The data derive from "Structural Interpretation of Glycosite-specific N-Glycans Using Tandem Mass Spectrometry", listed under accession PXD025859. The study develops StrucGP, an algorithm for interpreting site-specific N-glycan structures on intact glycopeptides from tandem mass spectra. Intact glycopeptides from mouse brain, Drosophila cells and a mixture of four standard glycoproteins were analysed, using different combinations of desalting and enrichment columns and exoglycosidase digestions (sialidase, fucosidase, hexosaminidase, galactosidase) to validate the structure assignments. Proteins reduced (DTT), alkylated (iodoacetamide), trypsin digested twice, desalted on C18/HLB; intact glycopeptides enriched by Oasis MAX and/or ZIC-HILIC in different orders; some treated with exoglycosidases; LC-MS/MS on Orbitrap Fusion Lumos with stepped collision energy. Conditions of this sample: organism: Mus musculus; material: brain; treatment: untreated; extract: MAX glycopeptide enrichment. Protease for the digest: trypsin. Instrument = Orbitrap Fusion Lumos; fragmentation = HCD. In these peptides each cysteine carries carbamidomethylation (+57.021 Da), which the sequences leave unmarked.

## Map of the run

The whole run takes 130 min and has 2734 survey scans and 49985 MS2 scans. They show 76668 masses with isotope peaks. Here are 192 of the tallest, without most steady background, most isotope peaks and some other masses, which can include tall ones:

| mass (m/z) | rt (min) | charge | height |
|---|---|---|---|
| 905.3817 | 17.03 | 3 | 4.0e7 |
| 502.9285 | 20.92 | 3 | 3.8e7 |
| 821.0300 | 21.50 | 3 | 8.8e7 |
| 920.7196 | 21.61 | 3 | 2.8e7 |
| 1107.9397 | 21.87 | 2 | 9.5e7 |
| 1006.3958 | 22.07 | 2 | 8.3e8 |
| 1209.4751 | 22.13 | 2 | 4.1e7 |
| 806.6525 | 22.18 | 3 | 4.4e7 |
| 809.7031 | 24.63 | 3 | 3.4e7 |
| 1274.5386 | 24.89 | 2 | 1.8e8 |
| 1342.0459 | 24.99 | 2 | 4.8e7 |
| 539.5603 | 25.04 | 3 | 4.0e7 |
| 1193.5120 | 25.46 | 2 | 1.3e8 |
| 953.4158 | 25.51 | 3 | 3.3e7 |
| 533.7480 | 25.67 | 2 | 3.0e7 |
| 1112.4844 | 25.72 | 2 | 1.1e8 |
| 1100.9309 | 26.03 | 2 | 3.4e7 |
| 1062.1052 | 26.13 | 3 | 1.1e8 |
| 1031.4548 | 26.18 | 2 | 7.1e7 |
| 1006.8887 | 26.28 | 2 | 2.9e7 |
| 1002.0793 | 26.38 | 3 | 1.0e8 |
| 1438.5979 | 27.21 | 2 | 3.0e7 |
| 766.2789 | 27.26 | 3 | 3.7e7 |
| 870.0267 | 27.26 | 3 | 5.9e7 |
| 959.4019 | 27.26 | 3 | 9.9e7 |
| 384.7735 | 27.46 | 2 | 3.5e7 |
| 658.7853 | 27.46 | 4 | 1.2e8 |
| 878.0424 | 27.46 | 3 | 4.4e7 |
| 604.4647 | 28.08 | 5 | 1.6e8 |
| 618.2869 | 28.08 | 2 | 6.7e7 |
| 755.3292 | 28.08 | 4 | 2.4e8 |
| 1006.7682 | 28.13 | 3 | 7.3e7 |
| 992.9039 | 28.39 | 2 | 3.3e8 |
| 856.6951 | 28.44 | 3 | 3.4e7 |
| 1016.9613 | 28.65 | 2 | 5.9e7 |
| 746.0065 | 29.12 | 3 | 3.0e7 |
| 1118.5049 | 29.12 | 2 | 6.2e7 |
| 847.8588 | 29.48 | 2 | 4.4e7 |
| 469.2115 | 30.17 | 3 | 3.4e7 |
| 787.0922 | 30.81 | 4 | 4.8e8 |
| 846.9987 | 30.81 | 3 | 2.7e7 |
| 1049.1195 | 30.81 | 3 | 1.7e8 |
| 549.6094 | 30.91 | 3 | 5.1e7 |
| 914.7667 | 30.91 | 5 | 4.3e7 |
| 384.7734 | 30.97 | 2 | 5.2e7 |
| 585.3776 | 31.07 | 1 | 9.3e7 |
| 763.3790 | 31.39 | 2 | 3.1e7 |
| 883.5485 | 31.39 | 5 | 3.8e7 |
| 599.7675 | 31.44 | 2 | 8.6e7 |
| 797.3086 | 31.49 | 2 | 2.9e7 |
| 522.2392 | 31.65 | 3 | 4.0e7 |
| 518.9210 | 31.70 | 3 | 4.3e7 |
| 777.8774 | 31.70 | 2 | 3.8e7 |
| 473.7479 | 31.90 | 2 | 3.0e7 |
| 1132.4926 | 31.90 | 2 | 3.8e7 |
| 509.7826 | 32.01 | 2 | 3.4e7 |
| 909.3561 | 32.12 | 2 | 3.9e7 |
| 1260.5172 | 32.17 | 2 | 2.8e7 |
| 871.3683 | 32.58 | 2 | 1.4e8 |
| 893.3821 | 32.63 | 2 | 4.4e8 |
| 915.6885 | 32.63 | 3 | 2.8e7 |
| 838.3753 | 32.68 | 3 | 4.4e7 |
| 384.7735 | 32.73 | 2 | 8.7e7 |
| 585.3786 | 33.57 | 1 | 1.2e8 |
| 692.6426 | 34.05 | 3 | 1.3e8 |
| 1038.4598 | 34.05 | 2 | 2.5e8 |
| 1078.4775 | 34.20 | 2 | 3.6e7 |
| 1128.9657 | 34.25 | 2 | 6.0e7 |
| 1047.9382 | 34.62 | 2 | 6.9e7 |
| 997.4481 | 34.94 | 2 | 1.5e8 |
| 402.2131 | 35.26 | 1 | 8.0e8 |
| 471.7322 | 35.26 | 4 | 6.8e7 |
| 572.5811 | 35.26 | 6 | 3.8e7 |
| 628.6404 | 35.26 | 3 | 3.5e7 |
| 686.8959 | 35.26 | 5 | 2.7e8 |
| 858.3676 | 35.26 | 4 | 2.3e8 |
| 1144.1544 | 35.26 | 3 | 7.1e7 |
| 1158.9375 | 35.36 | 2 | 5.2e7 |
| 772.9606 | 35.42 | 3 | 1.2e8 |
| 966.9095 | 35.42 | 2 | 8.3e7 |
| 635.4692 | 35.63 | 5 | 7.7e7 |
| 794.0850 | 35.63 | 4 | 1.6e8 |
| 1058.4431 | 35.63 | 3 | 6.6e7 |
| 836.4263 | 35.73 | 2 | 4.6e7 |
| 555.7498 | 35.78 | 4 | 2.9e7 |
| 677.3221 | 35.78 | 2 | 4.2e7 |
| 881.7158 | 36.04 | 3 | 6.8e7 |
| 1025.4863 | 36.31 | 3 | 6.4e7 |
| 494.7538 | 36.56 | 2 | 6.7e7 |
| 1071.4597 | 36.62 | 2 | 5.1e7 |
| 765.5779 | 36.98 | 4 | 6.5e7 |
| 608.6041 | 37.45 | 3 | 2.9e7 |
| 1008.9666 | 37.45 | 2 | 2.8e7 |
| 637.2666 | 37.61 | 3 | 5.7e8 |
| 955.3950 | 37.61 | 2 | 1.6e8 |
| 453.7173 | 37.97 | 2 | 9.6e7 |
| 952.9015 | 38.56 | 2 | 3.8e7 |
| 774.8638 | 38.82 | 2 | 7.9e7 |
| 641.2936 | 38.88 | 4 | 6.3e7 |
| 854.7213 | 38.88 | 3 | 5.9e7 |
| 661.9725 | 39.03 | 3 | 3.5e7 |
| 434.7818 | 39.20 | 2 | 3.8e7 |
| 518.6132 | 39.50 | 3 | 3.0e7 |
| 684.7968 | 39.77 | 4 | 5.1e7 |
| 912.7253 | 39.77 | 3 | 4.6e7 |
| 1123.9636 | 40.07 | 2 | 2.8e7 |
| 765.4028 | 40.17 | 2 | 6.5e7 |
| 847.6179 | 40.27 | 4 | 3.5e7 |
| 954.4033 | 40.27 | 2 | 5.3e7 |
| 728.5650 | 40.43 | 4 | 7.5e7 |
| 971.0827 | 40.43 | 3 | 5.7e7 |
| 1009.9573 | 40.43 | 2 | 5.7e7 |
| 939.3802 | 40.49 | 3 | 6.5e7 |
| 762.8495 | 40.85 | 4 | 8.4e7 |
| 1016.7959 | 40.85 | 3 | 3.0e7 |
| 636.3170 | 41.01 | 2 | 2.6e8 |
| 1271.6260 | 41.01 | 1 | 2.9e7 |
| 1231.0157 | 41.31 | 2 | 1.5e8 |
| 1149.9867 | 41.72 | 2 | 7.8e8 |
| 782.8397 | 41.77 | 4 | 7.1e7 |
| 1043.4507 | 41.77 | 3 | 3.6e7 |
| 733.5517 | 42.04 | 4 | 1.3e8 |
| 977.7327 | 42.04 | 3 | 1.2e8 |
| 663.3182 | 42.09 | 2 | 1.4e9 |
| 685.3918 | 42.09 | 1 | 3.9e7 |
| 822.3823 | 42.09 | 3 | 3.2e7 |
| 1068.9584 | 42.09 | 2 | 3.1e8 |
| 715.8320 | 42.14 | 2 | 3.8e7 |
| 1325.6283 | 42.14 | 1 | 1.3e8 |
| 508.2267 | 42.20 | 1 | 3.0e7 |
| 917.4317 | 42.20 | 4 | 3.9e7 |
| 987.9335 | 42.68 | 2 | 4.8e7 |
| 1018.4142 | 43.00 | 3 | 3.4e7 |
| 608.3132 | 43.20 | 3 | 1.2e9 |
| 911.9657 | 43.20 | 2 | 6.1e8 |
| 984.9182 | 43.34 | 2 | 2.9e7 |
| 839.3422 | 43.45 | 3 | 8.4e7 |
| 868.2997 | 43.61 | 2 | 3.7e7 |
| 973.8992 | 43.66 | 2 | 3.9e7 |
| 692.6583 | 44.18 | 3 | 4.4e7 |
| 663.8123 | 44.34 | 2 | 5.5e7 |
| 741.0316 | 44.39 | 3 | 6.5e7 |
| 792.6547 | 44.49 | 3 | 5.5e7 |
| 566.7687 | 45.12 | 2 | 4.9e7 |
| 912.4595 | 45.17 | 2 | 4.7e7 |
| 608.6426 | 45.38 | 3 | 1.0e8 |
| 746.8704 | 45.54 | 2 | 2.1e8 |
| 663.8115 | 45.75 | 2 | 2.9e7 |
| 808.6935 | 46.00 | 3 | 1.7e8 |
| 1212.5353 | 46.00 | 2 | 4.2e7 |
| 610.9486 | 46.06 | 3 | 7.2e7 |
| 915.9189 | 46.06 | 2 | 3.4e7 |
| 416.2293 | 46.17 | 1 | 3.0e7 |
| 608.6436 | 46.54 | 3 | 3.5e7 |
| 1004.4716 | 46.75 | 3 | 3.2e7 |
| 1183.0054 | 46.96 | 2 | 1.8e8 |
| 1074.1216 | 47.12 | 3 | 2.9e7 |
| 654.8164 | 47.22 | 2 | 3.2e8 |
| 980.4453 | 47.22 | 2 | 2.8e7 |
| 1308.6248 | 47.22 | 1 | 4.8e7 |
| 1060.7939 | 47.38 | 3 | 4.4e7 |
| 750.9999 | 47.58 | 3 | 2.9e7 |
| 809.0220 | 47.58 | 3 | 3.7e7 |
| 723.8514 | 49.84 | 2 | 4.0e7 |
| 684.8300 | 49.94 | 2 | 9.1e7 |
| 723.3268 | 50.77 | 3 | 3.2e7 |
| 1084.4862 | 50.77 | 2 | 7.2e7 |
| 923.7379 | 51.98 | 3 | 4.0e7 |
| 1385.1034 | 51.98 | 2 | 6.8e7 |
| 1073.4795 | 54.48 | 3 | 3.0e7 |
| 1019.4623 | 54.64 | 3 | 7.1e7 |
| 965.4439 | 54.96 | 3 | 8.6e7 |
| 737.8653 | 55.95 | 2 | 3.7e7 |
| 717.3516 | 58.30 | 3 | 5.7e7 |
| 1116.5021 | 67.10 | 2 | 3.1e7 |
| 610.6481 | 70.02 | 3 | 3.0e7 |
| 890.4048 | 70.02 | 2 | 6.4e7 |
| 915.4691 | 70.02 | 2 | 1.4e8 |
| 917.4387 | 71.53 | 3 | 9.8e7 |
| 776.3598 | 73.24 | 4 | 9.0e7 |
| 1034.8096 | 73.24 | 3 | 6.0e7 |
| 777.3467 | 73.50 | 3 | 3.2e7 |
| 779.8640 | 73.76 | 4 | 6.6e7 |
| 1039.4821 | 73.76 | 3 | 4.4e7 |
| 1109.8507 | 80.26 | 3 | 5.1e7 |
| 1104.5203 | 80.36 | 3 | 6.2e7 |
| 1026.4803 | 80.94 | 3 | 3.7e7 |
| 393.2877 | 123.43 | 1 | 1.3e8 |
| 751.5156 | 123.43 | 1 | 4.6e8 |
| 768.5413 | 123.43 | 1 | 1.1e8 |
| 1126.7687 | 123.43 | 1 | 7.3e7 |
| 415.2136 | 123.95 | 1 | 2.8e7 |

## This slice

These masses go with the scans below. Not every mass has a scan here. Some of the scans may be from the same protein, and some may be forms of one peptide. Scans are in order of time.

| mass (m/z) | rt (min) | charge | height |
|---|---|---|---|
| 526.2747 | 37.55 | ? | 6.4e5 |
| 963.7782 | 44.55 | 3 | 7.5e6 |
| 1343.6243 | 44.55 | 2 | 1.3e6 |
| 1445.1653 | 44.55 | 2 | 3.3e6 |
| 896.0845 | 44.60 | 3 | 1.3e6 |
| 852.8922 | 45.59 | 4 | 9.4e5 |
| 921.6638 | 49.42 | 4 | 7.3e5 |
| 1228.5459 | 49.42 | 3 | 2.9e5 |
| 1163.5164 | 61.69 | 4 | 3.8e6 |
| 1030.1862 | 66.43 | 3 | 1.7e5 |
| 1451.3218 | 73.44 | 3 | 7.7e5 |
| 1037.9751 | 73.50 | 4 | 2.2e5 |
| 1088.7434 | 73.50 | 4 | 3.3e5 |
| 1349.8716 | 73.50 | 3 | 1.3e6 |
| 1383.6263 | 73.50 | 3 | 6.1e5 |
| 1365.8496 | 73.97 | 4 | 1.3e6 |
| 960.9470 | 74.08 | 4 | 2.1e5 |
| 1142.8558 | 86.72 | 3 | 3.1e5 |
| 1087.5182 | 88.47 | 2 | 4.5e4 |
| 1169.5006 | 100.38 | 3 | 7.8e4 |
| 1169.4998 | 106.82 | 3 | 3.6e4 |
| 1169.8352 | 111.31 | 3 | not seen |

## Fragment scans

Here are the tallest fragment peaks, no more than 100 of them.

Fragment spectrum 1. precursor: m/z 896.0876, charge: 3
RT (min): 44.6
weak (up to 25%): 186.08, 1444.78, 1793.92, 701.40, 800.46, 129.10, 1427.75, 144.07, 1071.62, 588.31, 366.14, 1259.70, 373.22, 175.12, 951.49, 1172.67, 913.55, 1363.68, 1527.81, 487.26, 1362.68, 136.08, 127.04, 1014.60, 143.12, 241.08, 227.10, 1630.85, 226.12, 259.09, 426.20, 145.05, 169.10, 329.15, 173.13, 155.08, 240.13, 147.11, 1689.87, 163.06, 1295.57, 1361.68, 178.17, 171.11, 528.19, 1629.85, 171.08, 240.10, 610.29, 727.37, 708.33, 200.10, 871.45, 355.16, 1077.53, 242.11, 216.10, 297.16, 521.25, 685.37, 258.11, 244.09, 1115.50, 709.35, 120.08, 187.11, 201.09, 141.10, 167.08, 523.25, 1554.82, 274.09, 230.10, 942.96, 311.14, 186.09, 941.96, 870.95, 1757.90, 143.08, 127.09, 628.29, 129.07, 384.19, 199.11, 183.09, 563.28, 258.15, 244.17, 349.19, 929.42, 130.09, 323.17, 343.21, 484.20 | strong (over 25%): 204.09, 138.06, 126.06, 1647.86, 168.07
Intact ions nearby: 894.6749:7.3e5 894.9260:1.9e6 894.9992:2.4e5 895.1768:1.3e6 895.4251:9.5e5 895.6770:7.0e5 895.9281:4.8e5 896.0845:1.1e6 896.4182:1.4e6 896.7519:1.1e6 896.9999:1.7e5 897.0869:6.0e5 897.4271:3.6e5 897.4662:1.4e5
Matched peaks: 175.12 y_1 | 373.22 y_3 | 487.26 y_4 | 588.31 y_5 | 701.40 y_6 | 800.46 y_7 | 913.55 y_8 | 1014.60 y_9 | 1071.62 y_10 | 1172.67 y_11 | 1259.70 y_12 | 186.09 b_2 | 628.29 b_7-NH3 | 727.37 b_8-NH3 | 138.06 ox HexNAc fragment | 144.07 ox HexNAc fragment | 168.07 ox HexNAc-2H2O | 186.08 ox HexNAc-H2O | 204.09 ox HexNAc | 366.14 ox HexHexNAc | 528.19 ox Hex2HexNAc | 1444.78 Y0 | 1647.86 Y1 | 1793.92 Y1+Fuc | 171.11 internal-PT-CO | 199.11 internal-PT | 216.10 internal-TN
Candidate: AN(HexNAc3Hex3Fuc1)STGTLVITNPTR (0.90)
From: Contactin-1 (Cntn1, P12960)

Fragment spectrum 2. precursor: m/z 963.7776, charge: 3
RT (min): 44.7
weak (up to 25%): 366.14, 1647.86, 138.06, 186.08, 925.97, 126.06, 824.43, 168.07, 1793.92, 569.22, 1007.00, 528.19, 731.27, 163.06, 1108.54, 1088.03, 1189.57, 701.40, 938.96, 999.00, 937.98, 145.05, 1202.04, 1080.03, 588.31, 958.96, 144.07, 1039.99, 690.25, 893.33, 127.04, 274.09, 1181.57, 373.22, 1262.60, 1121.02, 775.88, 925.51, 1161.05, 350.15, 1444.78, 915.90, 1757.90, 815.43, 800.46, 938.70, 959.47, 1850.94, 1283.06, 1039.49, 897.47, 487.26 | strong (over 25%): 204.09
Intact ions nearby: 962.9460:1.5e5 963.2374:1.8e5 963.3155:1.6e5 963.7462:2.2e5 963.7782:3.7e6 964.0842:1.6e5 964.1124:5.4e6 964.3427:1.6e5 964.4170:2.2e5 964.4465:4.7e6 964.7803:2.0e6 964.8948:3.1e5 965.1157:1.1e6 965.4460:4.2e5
Matched peaks: 373.22 y_3 | 487.26 y_4 | 588.31 y_5 | 701.40 y_6 | 800.46 y_7 | 138.06 ox HexNAc fragment | 144.07 ox HexNAc fragment | 168.07 ox HexNAc-2H2O | 186.08 ox HexNAc-H2O | 204.09 ox HexNAc | 366.14 ox HexHexNAc | 528.19 ox Hex2HexNAc | 824.43 Y1²⁺ | 897.47 Y1+Fuc²⁺ | 925.97 Y2²⁺ | 999.00 Y2+Fuc²⁺ | 1007.00 Y3²⁺ | 1088.03 Y4²⁺ | 1444.78 Y0 | 1647.86 Y1 | 1793.92 Y1+Fuc | 1850.94 Y2
Candidate: AN(HexNAc4Hex3Fuc1)STGTLVITNPTR (0.90)
From: Contactin-1 (Cntn1, P12960)

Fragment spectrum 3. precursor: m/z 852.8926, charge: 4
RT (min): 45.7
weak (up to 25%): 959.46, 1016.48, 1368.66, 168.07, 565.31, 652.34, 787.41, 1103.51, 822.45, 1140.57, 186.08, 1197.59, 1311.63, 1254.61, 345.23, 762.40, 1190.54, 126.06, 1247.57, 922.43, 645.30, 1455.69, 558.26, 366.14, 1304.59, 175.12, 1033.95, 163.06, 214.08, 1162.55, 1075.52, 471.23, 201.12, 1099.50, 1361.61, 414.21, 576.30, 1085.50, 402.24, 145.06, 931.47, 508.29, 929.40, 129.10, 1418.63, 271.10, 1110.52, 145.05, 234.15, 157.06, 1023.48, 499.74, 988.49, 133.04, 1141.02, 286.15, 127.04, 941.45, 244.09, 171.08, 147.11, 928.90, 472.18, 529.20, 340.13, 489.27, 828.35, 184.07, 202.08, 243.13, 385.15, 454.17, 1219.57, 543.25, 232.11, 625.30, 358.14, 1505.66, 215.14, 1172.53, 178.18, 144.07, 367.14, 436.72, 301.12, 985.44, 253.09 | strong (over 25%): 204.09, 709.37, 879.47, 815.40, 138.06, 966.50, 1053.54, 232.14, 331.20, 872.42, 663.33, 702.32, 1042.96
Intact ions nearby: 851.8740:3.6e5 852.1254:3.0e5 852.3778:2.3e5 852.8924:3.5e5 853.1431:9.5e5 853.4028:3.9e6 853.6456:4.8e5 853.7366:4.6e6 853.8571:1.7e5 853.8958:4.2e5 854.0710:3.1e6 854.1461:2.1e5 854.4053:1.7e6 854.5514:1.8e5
Matched peaks: 147.11 y_1 | 234.15 y_2 | 331.20 y_3 | 402.24 y_4 | 489.27 y_5 | 576.30 y_6 | 663.33 y_7 | 762.40 y_8 | 922.43 y_9 | 1023.48 y_10 | 1110.52 y_11 | 625.30 b_6 | 928.90 b_18²⁺ | 985.44 b_19²⁺ | 1042.96 b_20²⁺ | 1099.50 b_21²⁺ | 129.10 y_1-H2O | 1033.95 b_20-H2O²⁺ | 1141.02 b_22-H2O²⁺ | 201.12 a_2 | 133.04 Imm-C(cam) | 929.40 b_18²⁺ iso1
Candidate: EVTSAHTAEETTSSNHSSLDLTSTCVSSSAPSK (0.90)
From: Forkhead box protein P1 (Foxp1, P58462)

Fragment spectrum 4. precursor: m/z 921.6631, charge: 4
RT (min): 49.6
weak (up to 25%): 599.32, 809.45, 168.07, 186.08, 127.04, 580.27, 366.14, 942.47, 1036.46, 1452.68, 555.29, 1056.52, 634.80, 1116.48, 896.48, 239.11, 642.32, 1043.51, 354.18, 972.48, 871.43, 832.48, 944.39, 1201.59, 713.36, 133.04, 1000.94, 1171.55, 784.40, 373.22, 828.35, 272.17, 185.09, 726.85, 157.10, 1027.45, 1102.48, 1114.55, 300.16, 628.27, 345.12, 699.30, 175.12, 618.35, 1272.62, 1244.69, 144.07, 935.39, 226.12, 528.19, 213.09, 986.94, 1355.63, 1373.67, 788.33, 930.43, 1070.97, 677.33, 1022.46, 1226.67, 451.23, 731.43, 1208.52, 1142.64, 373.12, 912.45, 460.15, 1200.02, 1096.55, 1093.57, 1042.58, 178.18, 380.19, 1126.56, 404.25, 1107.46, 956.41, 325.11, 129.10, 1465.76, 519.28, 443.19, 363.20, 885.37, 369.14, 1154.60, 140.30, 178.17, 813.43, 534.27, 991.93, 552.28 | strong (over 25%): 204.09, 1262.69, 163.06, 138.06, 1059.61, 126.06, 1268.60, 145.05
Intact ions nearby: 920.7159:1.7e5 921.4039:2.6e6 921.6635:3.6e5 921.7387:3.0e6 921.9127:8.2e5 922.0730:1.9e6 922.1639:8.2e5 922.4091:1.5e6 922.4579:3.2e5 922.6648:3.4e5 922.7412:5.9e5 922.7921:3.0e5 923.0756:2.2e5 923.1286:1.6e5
Matched peaks: 175.12 y_1 | 272.17 y_2 | 373.22 y_3 | 599.32 y_5 | 300.16 y_5²⁺ | 809.45 y_7 | 896.48 y_8 | 1056.52 y_9 | 239.11 b_2 | 628.27 b_7 | 699.30 b_8 | 828.35 b_9 | 885.37 b_10 | 443.19 b_10²⁺ | 956.41 b_11 | 788.33 b_16²⁺ | 944.39 b_20²⁺ | 1000.94 b_21²⁺ | 1036.46 b_22²⁺ | 1116.48 b_23²⁺ | 1208.52 b_25²⁺ | 935.39 b_20-H2O²⁺ | 991.93 b_21-H2O²⁺ | 1027.45 b_22-H2O²⁺ | 1107.46 b_23-H2O²⁺ | 1200.02 b_25-NH3²⁺ | 133.04 Imm-C(cam)
Candidate: HTSSSGAAEGASCSERPAGSLACPSPNCSPLPETPR picked at isotope +1 (0.90)
From: G protein-regulated inducer of neurite outgrowth 1 (Gprin1, Q3UNH4)

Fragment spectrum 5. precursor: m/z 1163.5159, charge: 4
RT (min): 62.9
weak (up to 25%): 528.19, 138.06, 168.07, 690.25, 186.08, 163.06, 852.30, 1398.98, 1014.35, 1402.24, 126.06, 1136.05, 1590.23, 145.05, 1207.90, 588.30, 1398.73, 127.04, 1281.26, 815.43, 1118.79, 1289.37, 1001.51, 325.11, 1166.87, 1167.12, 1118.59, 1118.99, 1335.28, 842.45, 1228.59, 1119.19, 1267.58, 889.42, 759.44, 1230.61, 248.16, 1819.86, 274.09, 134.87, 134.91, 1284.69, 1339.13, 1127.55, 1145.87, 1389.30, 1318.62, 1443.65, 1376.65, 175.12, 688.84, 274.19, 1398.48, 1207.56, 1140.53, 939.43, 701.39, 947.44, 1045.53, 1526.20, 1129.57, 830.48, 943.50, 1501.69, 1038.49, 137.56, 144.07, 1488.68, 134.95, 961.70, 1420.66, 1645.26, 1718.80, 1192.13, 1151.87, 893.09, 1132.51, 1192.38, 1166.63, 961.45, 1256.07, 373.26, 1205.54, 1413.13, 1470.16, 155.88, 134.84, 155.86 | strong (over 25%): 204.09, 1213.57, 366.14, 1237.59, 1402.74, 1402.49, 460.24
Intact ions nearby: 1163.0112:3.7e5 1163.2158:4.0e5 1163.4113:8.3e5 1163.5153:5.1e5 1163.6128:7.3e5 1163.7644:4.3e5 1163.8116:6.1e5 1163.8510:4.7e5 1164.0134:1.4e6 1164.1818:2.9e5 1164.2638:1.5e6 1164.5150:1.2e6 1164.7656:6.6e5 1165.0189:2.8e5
Matched peaks: 175.12 y_1 | 274.19 y_2 | 373.26 y_3 | 759.44 y_7 | 830.48 y_8 | 1118.59 y_11 | 939.43 b_8 | 1038.49 b_9 | 138.06 ox HexNAc fragment | 144.07 ox HexNAc fragment | 168.07 ox HexNAc-2H2O | 186.08 ox HexNAc-H2O | 204.09 ox HexNAc | 366.14 ox HexHexNAc | 528.19 ox Hex2HexNAc | 893.09 Y2³⁺ | 1136.05 Y0²⁺ | 1237.59 Y1²⁺ | 1339.13 Y2²⁺
Candidate: YTCTAQTIVDNSSASADLVVR with an N-glycan of about 2378 Da, composition not settled, taking the precursor as the M+2 isotope peak (0.90)
From: Contactin-1 (Cntn1, P12960)

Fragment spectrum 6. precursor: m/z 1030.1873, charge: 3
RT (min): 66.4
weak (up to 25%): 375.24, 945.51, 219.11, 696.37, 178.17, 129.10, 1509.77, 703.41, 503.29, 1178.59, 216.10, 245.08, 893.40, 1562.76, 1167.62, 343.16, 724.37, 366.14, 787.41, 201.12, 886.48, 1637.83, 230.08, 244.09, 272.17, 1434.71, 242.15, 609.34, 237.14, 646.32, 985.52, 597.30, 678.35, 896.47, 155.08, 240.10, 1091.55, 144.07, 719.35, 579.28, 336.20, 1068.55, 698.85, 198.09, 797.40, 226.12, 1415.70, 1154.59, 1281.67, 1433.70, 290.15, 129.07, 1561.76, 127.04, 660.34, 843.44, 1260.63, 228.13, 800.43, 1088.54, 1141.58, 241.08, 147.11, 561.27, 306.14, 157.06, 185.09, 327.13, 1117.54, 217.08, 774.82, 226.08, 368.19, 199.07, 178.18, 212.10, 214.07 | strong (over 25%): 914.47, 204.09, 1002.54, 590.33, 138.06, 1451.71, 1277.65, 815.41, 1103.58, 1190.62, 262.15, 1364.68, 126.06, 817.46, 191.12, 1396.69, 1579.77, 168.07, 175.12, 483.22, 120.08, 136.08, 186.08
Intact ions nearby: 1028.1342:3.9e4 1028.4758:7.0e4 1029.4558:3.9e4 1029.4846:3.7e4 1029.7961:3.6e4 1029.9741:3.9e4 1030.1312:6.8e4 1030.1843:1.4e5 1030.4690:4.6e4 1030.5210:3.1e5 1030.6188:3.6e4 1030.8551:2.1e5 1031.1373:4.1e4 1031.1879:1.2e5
Matched peaks: 175.12 y_1 | 262.15 y_2 | 375.24 y_3 | 503.29 y_4 | 590.33 y_5 | 703.41 y_6 | 817.46 y_7 | 945.51 y_8 | 1002.54 y_9 | 1103.58 y_10 | 1190.62 y_11 | 1277.65 y_12 | 1364.68 y_13 | 1451.71 y_14 | 1579.77 y_15 | 219.11 b_2 | 306.14 b_3 | 579.28 b_6 | 678.35 b_7 | 815.41 b_8 | 914.47 b_9 | 1068.55 b_11 | 1167.62 b_12 | 1281.67 b_13 | 1396.69 b_14 | 698.85 b_14²⁺ | 1509.77 b_15 | 1637.83 b_16 | 800.43 y_7-NH3 | 985.52 y_9-NH3 | 1260.63 y_12-NH3 | 1433.70 y_14-H2O | 1561.76 y_15-H2O | 1562.76 y_15-NH3 | 561.27 b_6-H2O | 660.34 b_7-H2O | 797.40 b_8-H2O | 896.47 b_9-H2O | 191.12 a_2 | 787.41 a_8 | 886.48 a_9 | 155.08 internal-PG | 198.09 internal-QS-H2O | 201.12 internal-IS | 216.10 internal-QS | 228.13 internal-NI | 230.08 internal-ND | 237.14 internal-VH | 242.15 internal-IQ | 336.20 internal-VVH | 343.16 internal-NDI | 368.19 internal-PGVN | 483.22 internal-PGVND | 120.08 Imm-F | 1434.71 y_14-H2O iso1
Candidate: AFSSSVVHVPGVNDIQSSSSTGQNISQISR (0.99)
From: Aryl hydrocarbon receptor nuclear translocator 2 (Arnt2, Q61324)

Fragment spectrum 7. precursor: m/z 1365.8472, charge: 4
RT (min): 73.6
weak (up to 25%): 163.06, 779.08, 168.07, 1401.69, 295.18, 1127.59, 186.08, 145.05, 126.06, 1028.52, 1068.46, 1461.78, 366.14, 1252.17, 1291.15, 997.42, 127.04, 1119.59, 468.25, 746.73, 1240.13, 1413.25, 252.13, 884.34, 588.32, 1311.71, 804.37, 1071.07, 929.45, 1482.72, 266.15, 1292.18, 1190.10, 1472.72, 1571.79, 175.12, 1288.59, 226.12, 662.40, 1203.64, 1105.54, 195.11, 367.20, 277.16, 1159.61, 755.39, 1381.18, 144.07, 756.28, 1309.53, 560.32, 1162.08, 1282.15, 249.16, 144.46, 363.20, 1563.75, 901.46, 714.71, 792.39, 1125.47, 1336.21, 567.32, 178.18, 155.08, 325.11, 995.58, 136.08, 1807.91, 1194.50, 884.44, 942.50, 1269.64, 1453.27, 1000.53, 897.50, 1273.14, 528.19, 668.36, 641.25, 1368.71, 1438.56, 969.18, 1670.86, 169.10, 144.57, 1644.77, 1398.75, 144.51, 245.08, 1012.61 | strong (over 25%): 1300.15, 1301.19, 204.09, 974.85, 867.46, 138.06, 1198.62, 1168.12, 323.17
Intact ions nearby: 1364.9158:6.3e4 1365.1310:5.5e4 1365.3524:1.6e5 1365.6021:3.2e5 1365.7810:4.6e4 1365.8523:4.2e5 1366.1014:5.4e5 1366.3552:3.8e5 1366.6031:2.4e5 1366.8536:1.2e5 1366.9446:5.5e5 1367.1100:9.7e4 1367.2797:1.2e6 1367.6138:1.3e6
Matched peaks: 367.20 y_3 | 468.25 y_4 | 567.32 y_5 | 668.36 y_6 | 755.39 y_7 | 884.44 y_8 | 1269.64 y_12 | 1368.71 y_13 | 277.16 b_2 | 792.39 b_6 | 929.45 b_7 | 1028.52 b_8 | 1127.59 b_9 | 1311.71 b_11 | 1398.75 b_12 | 249.16 a_2 | 901.46 a_7 | 1000.53 a_8 | 138.06 ox HexNAc fragment | 144.07 ox HexNAc fragment | 168.07 ox HexNAc-2H2O | 186.08 ox HexNAc-H2O | 204.09 ox HexNAc | 366.14 ox HexHexNAc | 528.19 ox Hex2HexNAc | 1300.15 Y1²⁺ | 1401.69 Y2²⁺ | 1482.72 Y3²⁺ | 1563.75 Y4²⁺ | 1644.77 Y5²⁺ | 136.08 Imm-Y
Candidate: YIITWDHVVALSNESTVTGYK with an N-glycan of about 3064 Da, composition not settled (0.90)
From: Contactin-1 (Cntn1, P12960)

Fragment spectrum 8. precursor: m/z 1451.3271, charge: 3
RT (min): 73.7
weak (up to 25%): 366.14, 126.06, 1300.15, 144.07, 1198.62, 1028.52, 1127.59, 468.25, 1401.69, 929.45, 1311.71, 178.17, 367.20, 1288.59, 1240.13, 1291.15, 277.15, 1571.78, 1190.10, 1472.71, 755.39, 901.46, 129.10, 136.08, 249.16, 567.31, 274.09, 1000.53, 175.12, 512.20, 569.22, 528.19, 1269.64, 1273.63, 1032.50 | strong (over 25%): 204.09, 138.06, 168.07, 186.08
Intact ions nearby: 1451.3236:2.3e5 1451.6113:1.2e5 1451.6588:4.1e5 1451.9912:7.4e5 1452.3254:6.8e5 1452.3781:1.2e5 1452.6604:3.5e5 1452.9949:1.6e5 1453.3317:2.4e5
Matched peaks: 367.20 y_3 | 468.25 y_4 | 567.31 y_5 | 755.39 y_7 | 1269.64 y_12 | 277.15 b_2 | 929.45 b_7 | 1028.52 b_8 | 1127.59 b_9 | 1198.62 b_10 | 1311.71 b_11 | 129.10 y_1-H2O | 249.16 a_2 | 901.46 a_7 | 1000.53 a_8 | 138.06 ox HexNAc fragment | 144.07 ox HexNAc fragment | 168.07 ox HexNAc-2H2O | 186.08 ox HexNAc-H2O | 204.09 ox HexNAc | 366.14 ox HexHexNAc | 512.20 ox HexHexNAcFuc | 528.19 ox Hex2HexNAc | 1300.15 Y1²⁺ | 1401.69 Y2²⁺ | 136.08 Imm-Y
Candidate: YIITWDHVVALSNESTVTGYK plus an N-glycan near 1956 Da; its composition is open (0.90)
From: Contactin-1 (Cntn1, P12960)

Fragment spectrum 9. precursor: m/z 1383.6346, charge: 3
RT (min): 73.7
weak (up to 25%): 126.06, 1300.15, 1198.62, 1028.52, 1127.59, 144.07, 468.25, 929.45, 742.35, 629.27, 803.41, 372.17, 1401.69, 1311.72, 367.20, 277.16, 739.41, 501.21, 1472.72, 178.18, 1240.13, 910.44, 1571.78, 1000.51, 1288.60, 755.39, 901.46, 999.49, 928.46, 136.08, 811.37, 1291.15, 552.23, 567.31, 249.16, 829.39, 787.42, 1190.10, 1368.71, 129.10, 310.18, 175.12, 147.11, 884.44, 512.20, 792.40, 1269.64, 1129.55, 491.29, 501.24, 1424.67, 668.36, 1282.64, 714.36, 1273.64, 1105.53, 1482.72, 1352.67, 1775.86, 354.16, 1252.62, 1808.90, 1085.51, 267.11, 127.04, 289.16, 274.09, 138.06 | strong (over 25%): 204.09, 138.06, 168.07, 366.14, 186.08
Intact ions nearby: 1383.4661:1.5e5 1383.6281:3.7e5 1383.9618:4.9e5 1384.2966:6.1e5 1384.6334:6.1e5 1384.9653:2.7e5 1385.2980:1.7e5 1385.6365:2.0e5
Matched peaks: 147.11 y_1 | 310.18 y_2 | 367.20 y_3 | 468.25 y_4 | 567.31 y_5 | 668.36 y_6 | 755.39 y_7 | 884.44 y_8 | 1085.51 y_10 | 1269.64 y_12 | 1368.71 y_13 | 277.16 b_2 | 491.29 b_4 | 792.40 b_6 | 929.45 b_7 | 1028.52 b_8 | 1127.59 b_9 | 1198.62 b_10 | 1311.72 b_11 | 129.10 y_1-H2O | 1252.62 y_12-NH3 | 249.16 a_2 | 901.46 a_7 | 138.06 ox HexNAc fragment | 144.07 ox HexNAc fragment | 168.07 ox HexNAc-2H2O | 186.08 ox HexNAc-H2O | 204.09 ox HexNAc | 366.14 ox HexHexNAc | 512.20 ox HexHexNAcFuc | 1300.15 Y1²⁺ | 1401.69 Y2²⁺ | 1482.72 Y3²⁺ | 136.08 Imm-Y
Candidate: YIITWDHVVALSNESTVTGYK carrying about 1753 Da of N-glycan of unsettled composition (0.90)
From: Contactin-1 (Cntn1, P12960)

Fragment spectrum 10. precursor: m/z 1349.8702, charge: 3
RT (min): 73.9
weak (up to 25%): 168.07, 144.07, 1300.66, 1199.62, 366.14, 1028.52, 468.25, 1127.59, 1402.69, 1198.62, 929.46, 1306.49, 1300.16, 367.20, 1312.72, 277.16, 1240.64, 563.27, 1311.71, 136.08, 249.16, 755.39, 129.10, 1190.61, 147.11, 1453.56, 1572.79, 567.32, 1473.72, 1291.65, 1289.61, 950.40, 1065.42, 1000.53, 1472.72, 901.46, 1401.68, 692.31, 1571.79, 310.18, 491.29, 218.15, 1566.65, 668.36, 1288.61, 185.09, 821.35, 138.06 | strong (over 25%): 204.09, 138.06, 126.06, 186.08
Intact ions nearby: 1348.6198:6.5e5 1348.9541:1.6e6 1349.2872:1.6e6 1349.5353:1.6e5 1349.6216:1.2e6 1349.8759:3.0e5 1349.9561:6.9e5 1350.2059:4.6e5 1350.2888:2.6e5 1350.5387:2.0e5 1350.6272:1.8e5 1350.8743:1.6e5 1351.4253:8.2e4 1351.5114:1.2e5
Matched peaks: no ion series assigned
Candidate: unknown

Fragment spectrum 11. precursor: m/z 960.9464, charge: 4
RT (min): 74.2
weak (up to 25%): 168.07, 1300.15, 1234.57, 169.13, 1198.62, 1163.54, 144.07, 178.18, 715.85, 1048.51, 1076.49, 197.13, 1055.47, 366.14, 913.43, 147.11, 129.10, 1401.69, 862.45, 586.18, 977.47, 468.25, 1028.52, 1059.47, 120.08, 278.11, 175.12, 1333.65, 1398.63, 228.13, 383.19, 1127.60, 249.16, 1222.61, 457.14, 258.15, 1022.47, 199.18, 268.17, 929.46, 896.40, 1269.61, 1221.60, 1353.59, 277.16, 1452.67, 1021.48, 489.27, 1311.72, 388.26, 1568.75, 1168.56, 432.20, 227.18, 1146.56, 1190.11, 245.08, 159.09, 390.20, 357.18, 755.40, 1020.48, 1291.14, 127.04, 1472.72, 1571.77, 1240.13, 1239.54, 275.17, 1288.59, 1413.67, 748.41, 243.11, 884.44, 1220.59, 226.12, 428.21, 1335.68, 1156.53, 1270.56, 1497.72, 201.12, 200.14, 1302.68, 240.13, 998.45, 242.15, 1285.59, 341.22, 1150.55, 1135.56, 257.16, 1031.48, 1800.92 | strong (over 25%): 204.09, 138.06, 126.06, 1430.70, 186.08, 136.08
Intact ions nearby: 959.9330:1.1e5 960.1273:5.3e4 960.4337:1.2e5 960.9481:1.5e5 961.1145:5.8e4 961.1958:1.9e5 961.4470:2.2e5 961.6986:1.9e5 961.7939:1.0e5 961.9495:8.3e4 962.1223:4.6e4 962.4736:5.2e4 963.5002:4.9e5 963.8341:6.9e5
Matched peaks: 147.11 y_1 | 468.25 y_4 | 755.40 y_7 | 884.44 y_8 | 277.16 b_2 | 929.46 b_7 | 1028.52 b_8 | 1127.60 b_9 | 1198.62 b_10 | 1311.72 b_11 | 129.10 y_1-H2O | 249.16 a_2 | 138.06 ox HexNAc fragment | 144.07 ox HexNAc fragment | 168.07 ox HexNAc-2H2O | 186.08 ox HexNAc-H2O | 204.09 ox HexNAc | 366.14 ox HexHexNAc | 1300.15 Y1²⁺ | 1401.69 Y2²⁺ | 199.18 internal-II-CO | 201.12 internal-LS | 227.18 internal-II | 240.13 internal-VTG-H2O | 258.15 internal-VTG | 136.08 Imm-Y | 159.09 Imm-W
Candidate: YIITWDHVVALSNESTVTGYK with an N-glycan of about 1445 Da, composition not settled (0.90)
From: Contactin-1 (Cntn1, P12960)

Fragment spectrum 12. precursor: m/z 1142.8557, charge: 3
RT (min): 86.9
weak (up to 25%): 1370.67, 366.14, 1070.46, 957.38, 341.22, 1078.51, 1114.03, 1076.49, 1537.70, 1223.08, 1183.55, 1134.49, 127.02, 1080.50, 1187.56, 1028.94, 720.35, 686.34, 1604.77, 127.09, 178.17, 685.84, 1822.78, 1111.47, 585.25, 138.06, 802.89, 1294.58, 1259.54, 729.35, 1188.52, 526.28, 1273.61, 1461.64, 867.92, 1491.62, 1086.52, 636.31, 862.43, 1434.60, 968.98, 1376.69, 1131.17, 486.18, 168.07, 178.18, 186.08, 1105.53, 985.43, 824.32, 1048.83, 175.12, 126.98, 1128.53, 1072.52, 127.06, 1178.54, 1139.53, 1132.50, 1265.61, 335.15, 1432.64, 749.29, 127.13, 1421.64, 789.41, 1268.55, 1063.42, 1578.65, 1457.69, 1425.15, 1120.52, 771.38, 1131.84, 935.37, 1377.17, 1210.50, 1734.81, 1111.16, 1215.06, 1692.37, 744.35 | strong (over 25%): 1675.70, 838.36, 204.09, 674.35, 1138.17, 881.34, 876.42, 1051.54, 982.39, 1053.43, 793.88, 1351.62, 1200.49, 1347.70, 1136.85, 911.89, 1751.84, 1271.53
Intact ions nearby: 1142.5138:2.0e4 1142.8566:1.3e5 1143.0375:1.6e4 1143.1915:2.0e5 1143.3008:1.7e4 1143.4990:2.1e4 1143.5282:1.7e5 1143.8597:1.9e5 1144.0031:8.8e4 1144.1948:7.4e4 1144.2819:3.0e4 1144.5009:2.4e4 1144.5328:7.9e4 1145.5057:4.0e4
Matched peaks: 175.12 y_1 | 335.15 y_2 | 824.32 y_7 | 881.34 y_8 | 982.39 y_9 | 1053.43 y_10 | 1200.49 y_11 | 1271.53 y_12 | 1434.60 y_13 | 1491.62 y_14 | 1578.65 y_15 | 1675.70 y_16 | 838.36 y_16²⁺ | 1822.78 y_17 | 911.89 y_17²⁺ | 985.43 y_18²⁺ | 1028.94 y_19²⁺ | 771.38 b_7 | 1086.52 b_10 | 636.31 b_12²⁺ | 1370.67 b_13 | 685.84 b_13²⁺ | 1457.69 b_14 | 729.35 b_14²⁺ | 1604.77 b_15 | 802.89 b_15²⁺ | 1751.84 b_16 | 876.42 b_16²⁺ | 1078.51 b_20²⁺ | 1114.03 b_21²⁺ | 1187.56 b_22²⁺ | 1223.08 b_23²⁺ | 1273.61 b_24²⁺ | 720.35 b_14-H2O²⁺ | 793.88 b_15-H2O²⁺ | 1734.81 b_16-NH3 | 867.92 b_16-NH3²⁺ | 1537.70 b_30-H2O²⁺ | 1136.85 parent-H2O³⁺ | 686.34 b_13²⁺ iso1
Candidate: QSFTGHISDINAVSFFPSGYAFATGSDDATCR (0.99)
From: Guanine nucleotide-binding protein subunit beta-4 (Gnb4, P29387)

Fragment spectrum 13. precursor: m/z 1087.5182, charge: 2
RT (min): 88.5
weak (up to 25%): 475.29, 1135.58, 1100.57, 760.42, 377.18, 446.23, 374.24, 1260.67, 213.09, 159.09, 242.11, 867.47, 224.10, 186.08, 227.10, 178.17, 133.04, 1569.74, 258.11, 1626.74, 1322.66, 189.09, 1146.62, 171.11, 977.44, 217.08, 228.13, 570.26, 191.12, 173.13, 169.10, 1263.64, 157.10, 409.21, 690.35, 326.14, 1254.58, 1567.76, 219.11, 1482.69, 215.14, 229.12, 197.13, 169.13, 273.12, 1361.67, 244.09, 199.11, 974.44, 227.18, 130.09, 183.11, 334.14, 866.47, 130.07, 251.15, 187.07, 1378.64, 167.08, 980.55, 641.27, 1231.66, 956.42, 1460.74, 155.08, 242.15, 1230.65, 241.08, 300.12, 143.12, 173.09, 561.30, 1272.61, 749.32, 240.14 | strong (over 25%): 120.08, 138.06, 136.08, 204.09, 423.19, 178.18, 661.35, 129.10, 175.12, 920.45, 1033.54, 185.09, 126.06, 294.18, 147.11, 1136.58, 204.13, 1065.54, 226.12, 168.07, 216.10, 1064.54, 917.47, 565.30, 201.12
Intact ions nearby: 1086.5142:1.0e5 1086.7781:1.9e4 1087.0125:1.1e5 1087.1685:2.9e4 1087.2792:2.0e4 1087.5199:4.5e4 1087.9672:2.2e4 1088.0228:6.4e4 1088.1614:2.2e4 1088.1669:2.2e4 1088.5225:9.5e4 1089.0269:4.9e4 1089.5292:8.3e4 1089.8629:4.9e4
Matched peaks: 326.14 y_3 | 423.19 y_4 | 570.26 y_5 | 216.10 b_2 | 641.27 b_6-NH3 | 956.42 b_9-NH3 | 1254.58 b_12-NH3 | 120.08 Imm-F | 136.08 Imm-Y
Candidate: QSFTGHISDINAVSFFPSGY (0.60); else something unlisted (0.40)
From: Guanine nucleotide-binding protein subunit beta-4 (Gnb4, P29387), if the peptide is right

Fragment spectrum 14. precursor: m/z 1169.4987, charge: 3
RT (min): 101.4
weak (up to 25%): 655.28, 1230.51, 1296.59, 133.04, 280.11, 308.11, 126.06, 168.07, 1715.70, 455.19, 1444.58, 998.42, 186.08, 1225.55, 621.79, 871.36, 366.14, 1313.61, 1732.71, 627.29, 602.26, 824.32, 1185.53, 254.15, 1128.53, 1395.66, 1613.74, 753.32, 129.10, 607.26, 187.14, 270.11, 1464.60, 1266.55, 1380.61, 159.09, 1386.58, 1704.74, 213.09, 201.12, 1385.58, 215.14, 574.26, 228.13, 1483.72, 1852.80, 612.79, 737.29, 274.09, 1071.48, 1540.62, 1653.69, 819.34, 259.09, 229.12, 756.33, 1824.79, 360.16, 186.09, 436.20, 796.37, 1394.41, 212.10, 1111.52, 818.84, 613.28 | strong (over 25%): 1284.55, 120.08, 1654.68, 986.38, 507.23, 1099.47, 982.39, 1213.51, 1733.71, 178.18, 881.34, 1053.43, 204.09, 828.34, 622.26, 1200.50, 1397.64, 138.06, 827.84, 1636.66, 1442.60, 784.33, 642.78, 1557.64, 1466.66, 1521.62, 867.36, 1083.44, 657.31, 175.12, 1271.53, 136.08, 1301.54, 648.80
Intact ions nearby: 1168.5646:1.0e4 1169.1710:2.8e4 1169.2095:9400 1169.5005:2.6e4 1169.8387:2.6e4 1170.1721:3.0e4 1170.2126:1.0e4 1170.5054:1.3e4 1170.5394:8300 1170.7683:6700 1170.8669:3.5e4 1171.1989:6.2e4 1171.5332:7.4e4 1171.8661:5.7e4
Against scan 12, this peptide measures about 79.93 Da heavier. Shared peaks include that scan's y_1, y_7, y_8, y_9, y_10, y_11 and y_12.
Matched peaks: 175.12 y_1 | 436.20 y_3 | 507.23 y_4 | 622.26 y_5 | 737.29 y_6 | 824.32 y_7 | 881.34 y_8 | 982.39 y_9 | 1053.43 y_10 | 1200.50 y_11 | 1271.53 y_12 | 120.08 Imm-F | 133.04 Imm-C(cam) | 136.08 Imm-Y
Candidate: QS(ph)FTGHISDINAVSFFPSGYAFATGSDDATCR (0.55); else QSFT(ph)GHISDINAVSFFPSGYAFATGSDDATCR (0.30); else QSFTGHIS(ph)DINAVSFFPSGYAFATGSDDATCR (0.05)
From: Guanine nucleotide-binding protein subunit beta-4 (Gnb4, P29387)

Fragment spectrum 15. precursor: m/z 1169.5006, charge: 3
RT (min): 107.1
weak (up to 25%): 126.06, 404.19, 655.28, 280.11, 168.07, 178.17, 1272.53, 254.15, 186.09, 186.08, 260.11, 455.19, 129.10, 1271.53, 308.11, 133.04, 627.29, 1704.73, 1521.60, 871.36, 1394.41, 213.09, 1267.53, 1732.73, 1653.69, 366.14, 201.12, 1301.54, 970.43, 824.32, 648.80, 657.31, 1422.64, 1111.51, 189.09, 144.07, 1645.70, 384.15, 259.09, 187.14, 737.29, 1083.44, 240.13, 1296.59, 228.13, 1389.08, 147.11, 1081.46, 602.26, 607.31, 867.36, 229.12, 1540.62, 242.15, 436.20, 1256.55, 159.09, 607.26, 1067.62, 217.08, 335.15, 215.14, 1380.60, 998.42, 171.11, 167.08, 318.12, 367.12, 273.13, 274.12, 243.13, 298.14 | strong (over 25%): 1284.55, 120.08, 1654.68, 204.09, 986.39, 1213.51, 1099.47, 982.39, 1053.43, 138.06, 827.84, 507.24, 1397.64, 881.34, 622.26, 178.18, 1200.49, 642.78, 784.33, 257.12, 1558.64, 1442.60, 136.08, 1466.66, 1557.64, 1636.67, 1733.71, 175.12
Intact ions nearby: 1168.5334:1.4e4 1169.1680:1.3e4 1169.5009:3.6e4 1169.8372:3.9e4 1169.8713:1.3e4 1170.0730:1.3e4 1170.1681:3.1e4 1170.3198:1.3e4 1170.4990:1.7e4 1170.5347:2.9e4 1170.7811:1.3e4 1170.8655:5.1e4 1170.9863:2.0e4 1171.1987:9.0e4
Relative to scan 12, the neutral mass is about 79.93 Da heavier. Shared peaks include that scan's y_1, y_2, y_7, y_8, y_9, y_10, y_11 and y_12.
Matched peaks: 175.12 y_1 | 335.15 y_2 | 436.20 y_3 | 507.24 y_4 | 622.26 y_5 | 737.29 y_6 | 824.32 y_7 | 881.34 y_8 | 982.39 y_9 | 1053.43 y_10 | 1200.49 y_11 | 1271.53 y_12 | 318.12 y_2-NH3 | 120.08 Imm-F | 133.04 Imm-C(cam) | 136.08 Imm-Y | 1272.53 y_12 iso1
Candidate: QS(ph)FTGHISDINAVSFFPSGYAFATGSDDATCR (0.50); else QSFT(ph)GHISDINAVSFFPSGYAFATGSDDATCR (0.30); else QSFTGHIS(ph)DINAVSFFPSGYAFATGSDDATCR (0.05); else something unlisted (0.15)
From: Guanine nucleotide-binding protein subunit beta-4 (Gnb4, P29387)

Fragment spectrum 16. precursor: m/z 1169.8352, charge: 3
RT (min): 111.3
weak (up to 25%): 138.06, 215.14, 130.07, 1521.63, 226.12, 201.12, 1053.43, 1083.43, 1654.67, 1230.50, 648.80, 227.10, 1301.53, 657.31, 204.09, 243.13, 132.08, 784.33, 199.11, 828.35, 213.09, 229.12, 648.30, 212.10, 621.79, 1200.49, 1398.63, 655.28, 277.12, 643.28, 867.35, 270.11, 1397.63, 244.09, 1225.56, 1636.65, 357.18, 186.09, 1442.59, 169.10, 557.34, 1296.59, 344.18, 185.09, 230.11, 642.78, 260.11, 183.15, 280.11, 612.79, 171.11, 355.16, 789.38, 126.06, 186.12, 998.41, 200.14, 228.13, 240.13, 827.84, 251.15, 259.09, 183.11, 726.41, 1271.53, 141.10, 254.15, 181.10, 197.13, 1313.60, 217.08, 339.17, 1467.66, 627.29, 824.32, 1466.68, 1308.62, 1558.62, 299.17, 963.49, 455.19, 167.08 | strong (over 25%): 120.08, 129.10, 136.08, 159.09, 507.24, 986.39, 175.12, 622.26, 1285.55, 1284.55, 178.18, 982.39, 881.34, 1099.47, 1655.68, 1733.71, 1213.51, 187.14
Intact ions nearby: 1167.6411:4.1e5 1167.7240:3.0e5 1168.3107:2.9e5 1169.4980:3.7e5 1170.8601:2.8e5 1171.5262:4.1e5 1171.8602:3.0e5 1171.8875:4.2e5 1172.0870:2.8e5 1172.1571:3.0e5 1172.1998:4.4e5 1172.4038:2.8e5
Matched peaks: 175.12 y_1 | 507.24 y_4 | 622.26 y_5 | 824.32 y_7 | 881.34 y_8 | 982.39 y_9 | 1053.43 y_10 | 1200.49 y_11 | 1271.53 y_12 | 217.08 b_2 | 1521.63 b_14-NH3 | 212.10 internal-ATG-H2O | 230.11 internal-ATG | 299.17 internal-INA | 120.08 Imm-F | 136.08 Imm-Y
Candidate: Q(deam)SFT(ph)GHISDINAVSFFPSGYAFATGSDDATCR (0.45); else QSFT(ph)GHISDIN(deam)AVSFFPSGYAFATGSDDATCR (0.25); else QS(ph)FTGHISDINAVSFFPSGYAFATGSDDATCR picked at isotope +1 (0.10); else QSFT(ph)GHISDINAVSFFPSGYAFATGSDDATCR picked at isotope +1 (0.05)
From: Guanine nucleotide-binding protein subunit beta-4 (Gnb4, P29387)

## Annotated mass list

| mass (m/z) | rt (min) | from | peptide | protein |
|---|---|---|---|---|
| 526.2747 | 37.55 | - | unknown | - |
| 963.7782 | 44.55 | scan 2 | AN(HexNAc4Hex3Fuc1)STGTLVITNPTR | Cntn1 |
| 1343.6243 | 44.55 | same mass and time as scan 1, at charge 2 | AN(HexNAc3Hex3Fuc1)STGTLVITNPTR | Cntn1 |
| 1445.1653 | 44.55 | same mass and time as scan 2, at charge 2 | AN(HexNAc4Hex3Fuc1)STGTLVITNPTR | Cntn1 |
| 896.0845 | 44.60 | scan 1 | AN(HexNAc3Hex3Fuc1)STGTLVITNPTR | Cntn1 |
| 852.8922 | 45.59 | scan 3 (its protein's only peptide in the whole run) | EVTSAHTAEETTSSNHSSLDLTSTCVSSSAPSK | Foxp1 (rests on one peptide) |
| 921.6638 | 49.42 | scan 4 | HTSSSGAAEGASCSERPAGSLACPSPNCSPLPETPR picked at isotope +1 | Gprin1 |
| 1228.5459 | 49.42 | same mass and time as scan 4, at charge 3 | HTSSSGAAEGASCSERPAGSLACPSPNCSPLPETPR picked at isotope +1 | Gprin1 |
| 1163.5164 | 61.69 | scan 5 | YTCTAQTIVDNSSASADLVVR with an N-glycan of about 2378 Da, composition not settled, taking the precursor as the M+2 isotope peak | Cntn1 |
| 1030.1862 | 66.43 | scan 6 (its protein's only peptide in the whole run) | AFSSSVVHVPGVNDIQSSSSTGQNISQISR | Arnt2 (rests on one peptide) |
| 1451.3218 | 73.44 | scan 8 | YIITWDHVVALSNESTVTGYK plus an N-glycan near 1956 Da; its composition is open | Cntn1 |
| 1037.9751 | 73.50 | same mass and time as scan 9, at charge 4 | YIITWDHVVALSNESTVTGYK plus an N-glycan near 1753 Da; its composition is open | Cntn1 |
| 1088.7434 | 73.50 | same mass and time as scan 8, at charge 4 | YIITWDHVVALSNESTVTGYK carrying about 1956 Da of N-glycan of unsettled composition | Cntn1 |
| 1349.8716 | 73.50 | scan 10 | unknown | - |
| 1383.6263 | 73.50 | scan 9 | YIITWDHVVALSNESTVTGYK with an N-glycan of about 1753 Da, composition not settled | Cntn1 |
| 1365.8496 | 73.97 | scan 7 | YIITWDHVVALSNESTVTGYK plus an N-glycan near 3064 Da; its composition is open | Cntn1 |
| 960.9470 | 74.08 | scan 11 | YIITWDHVVALSNESTVTGYK with an N-glycan of about 1445 Da, composition not settled | Cntn1 |
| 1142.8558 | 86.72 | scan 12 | QSFTGHISDINAVSFFPSGYAFATGSDDATCR | Gnb4 |
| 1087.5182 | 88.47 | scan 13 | QSFTGHISDINAVSFFPSGY (uncertain) | Gnb4, if the peptide is right |
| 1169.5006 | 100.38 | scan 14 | QS(ph)FTGHISDINAVSFFPSGYAFATGSDDATCR (site uncertain) | Gnb4 |
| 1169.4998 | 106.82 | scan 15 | QS(ph)FTGHISDINAVSFFPSGYAFATGSDDATCR (site uncertain) | Gnb4 |
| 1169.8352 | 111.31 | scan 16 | Q(deam)SFT(ph)GHISDINAVSFFPSGYAFATGSDDATCR (modification uncertain) | Gnb4 |

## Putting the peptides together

- Scans 1, 2, 5, 7, 8, 9 and 11: 3 peptides of Contactin-1 (Cntn1, P12960). These scans cover residues 493-506, 583-603 and 923-943 of its 1020 residues.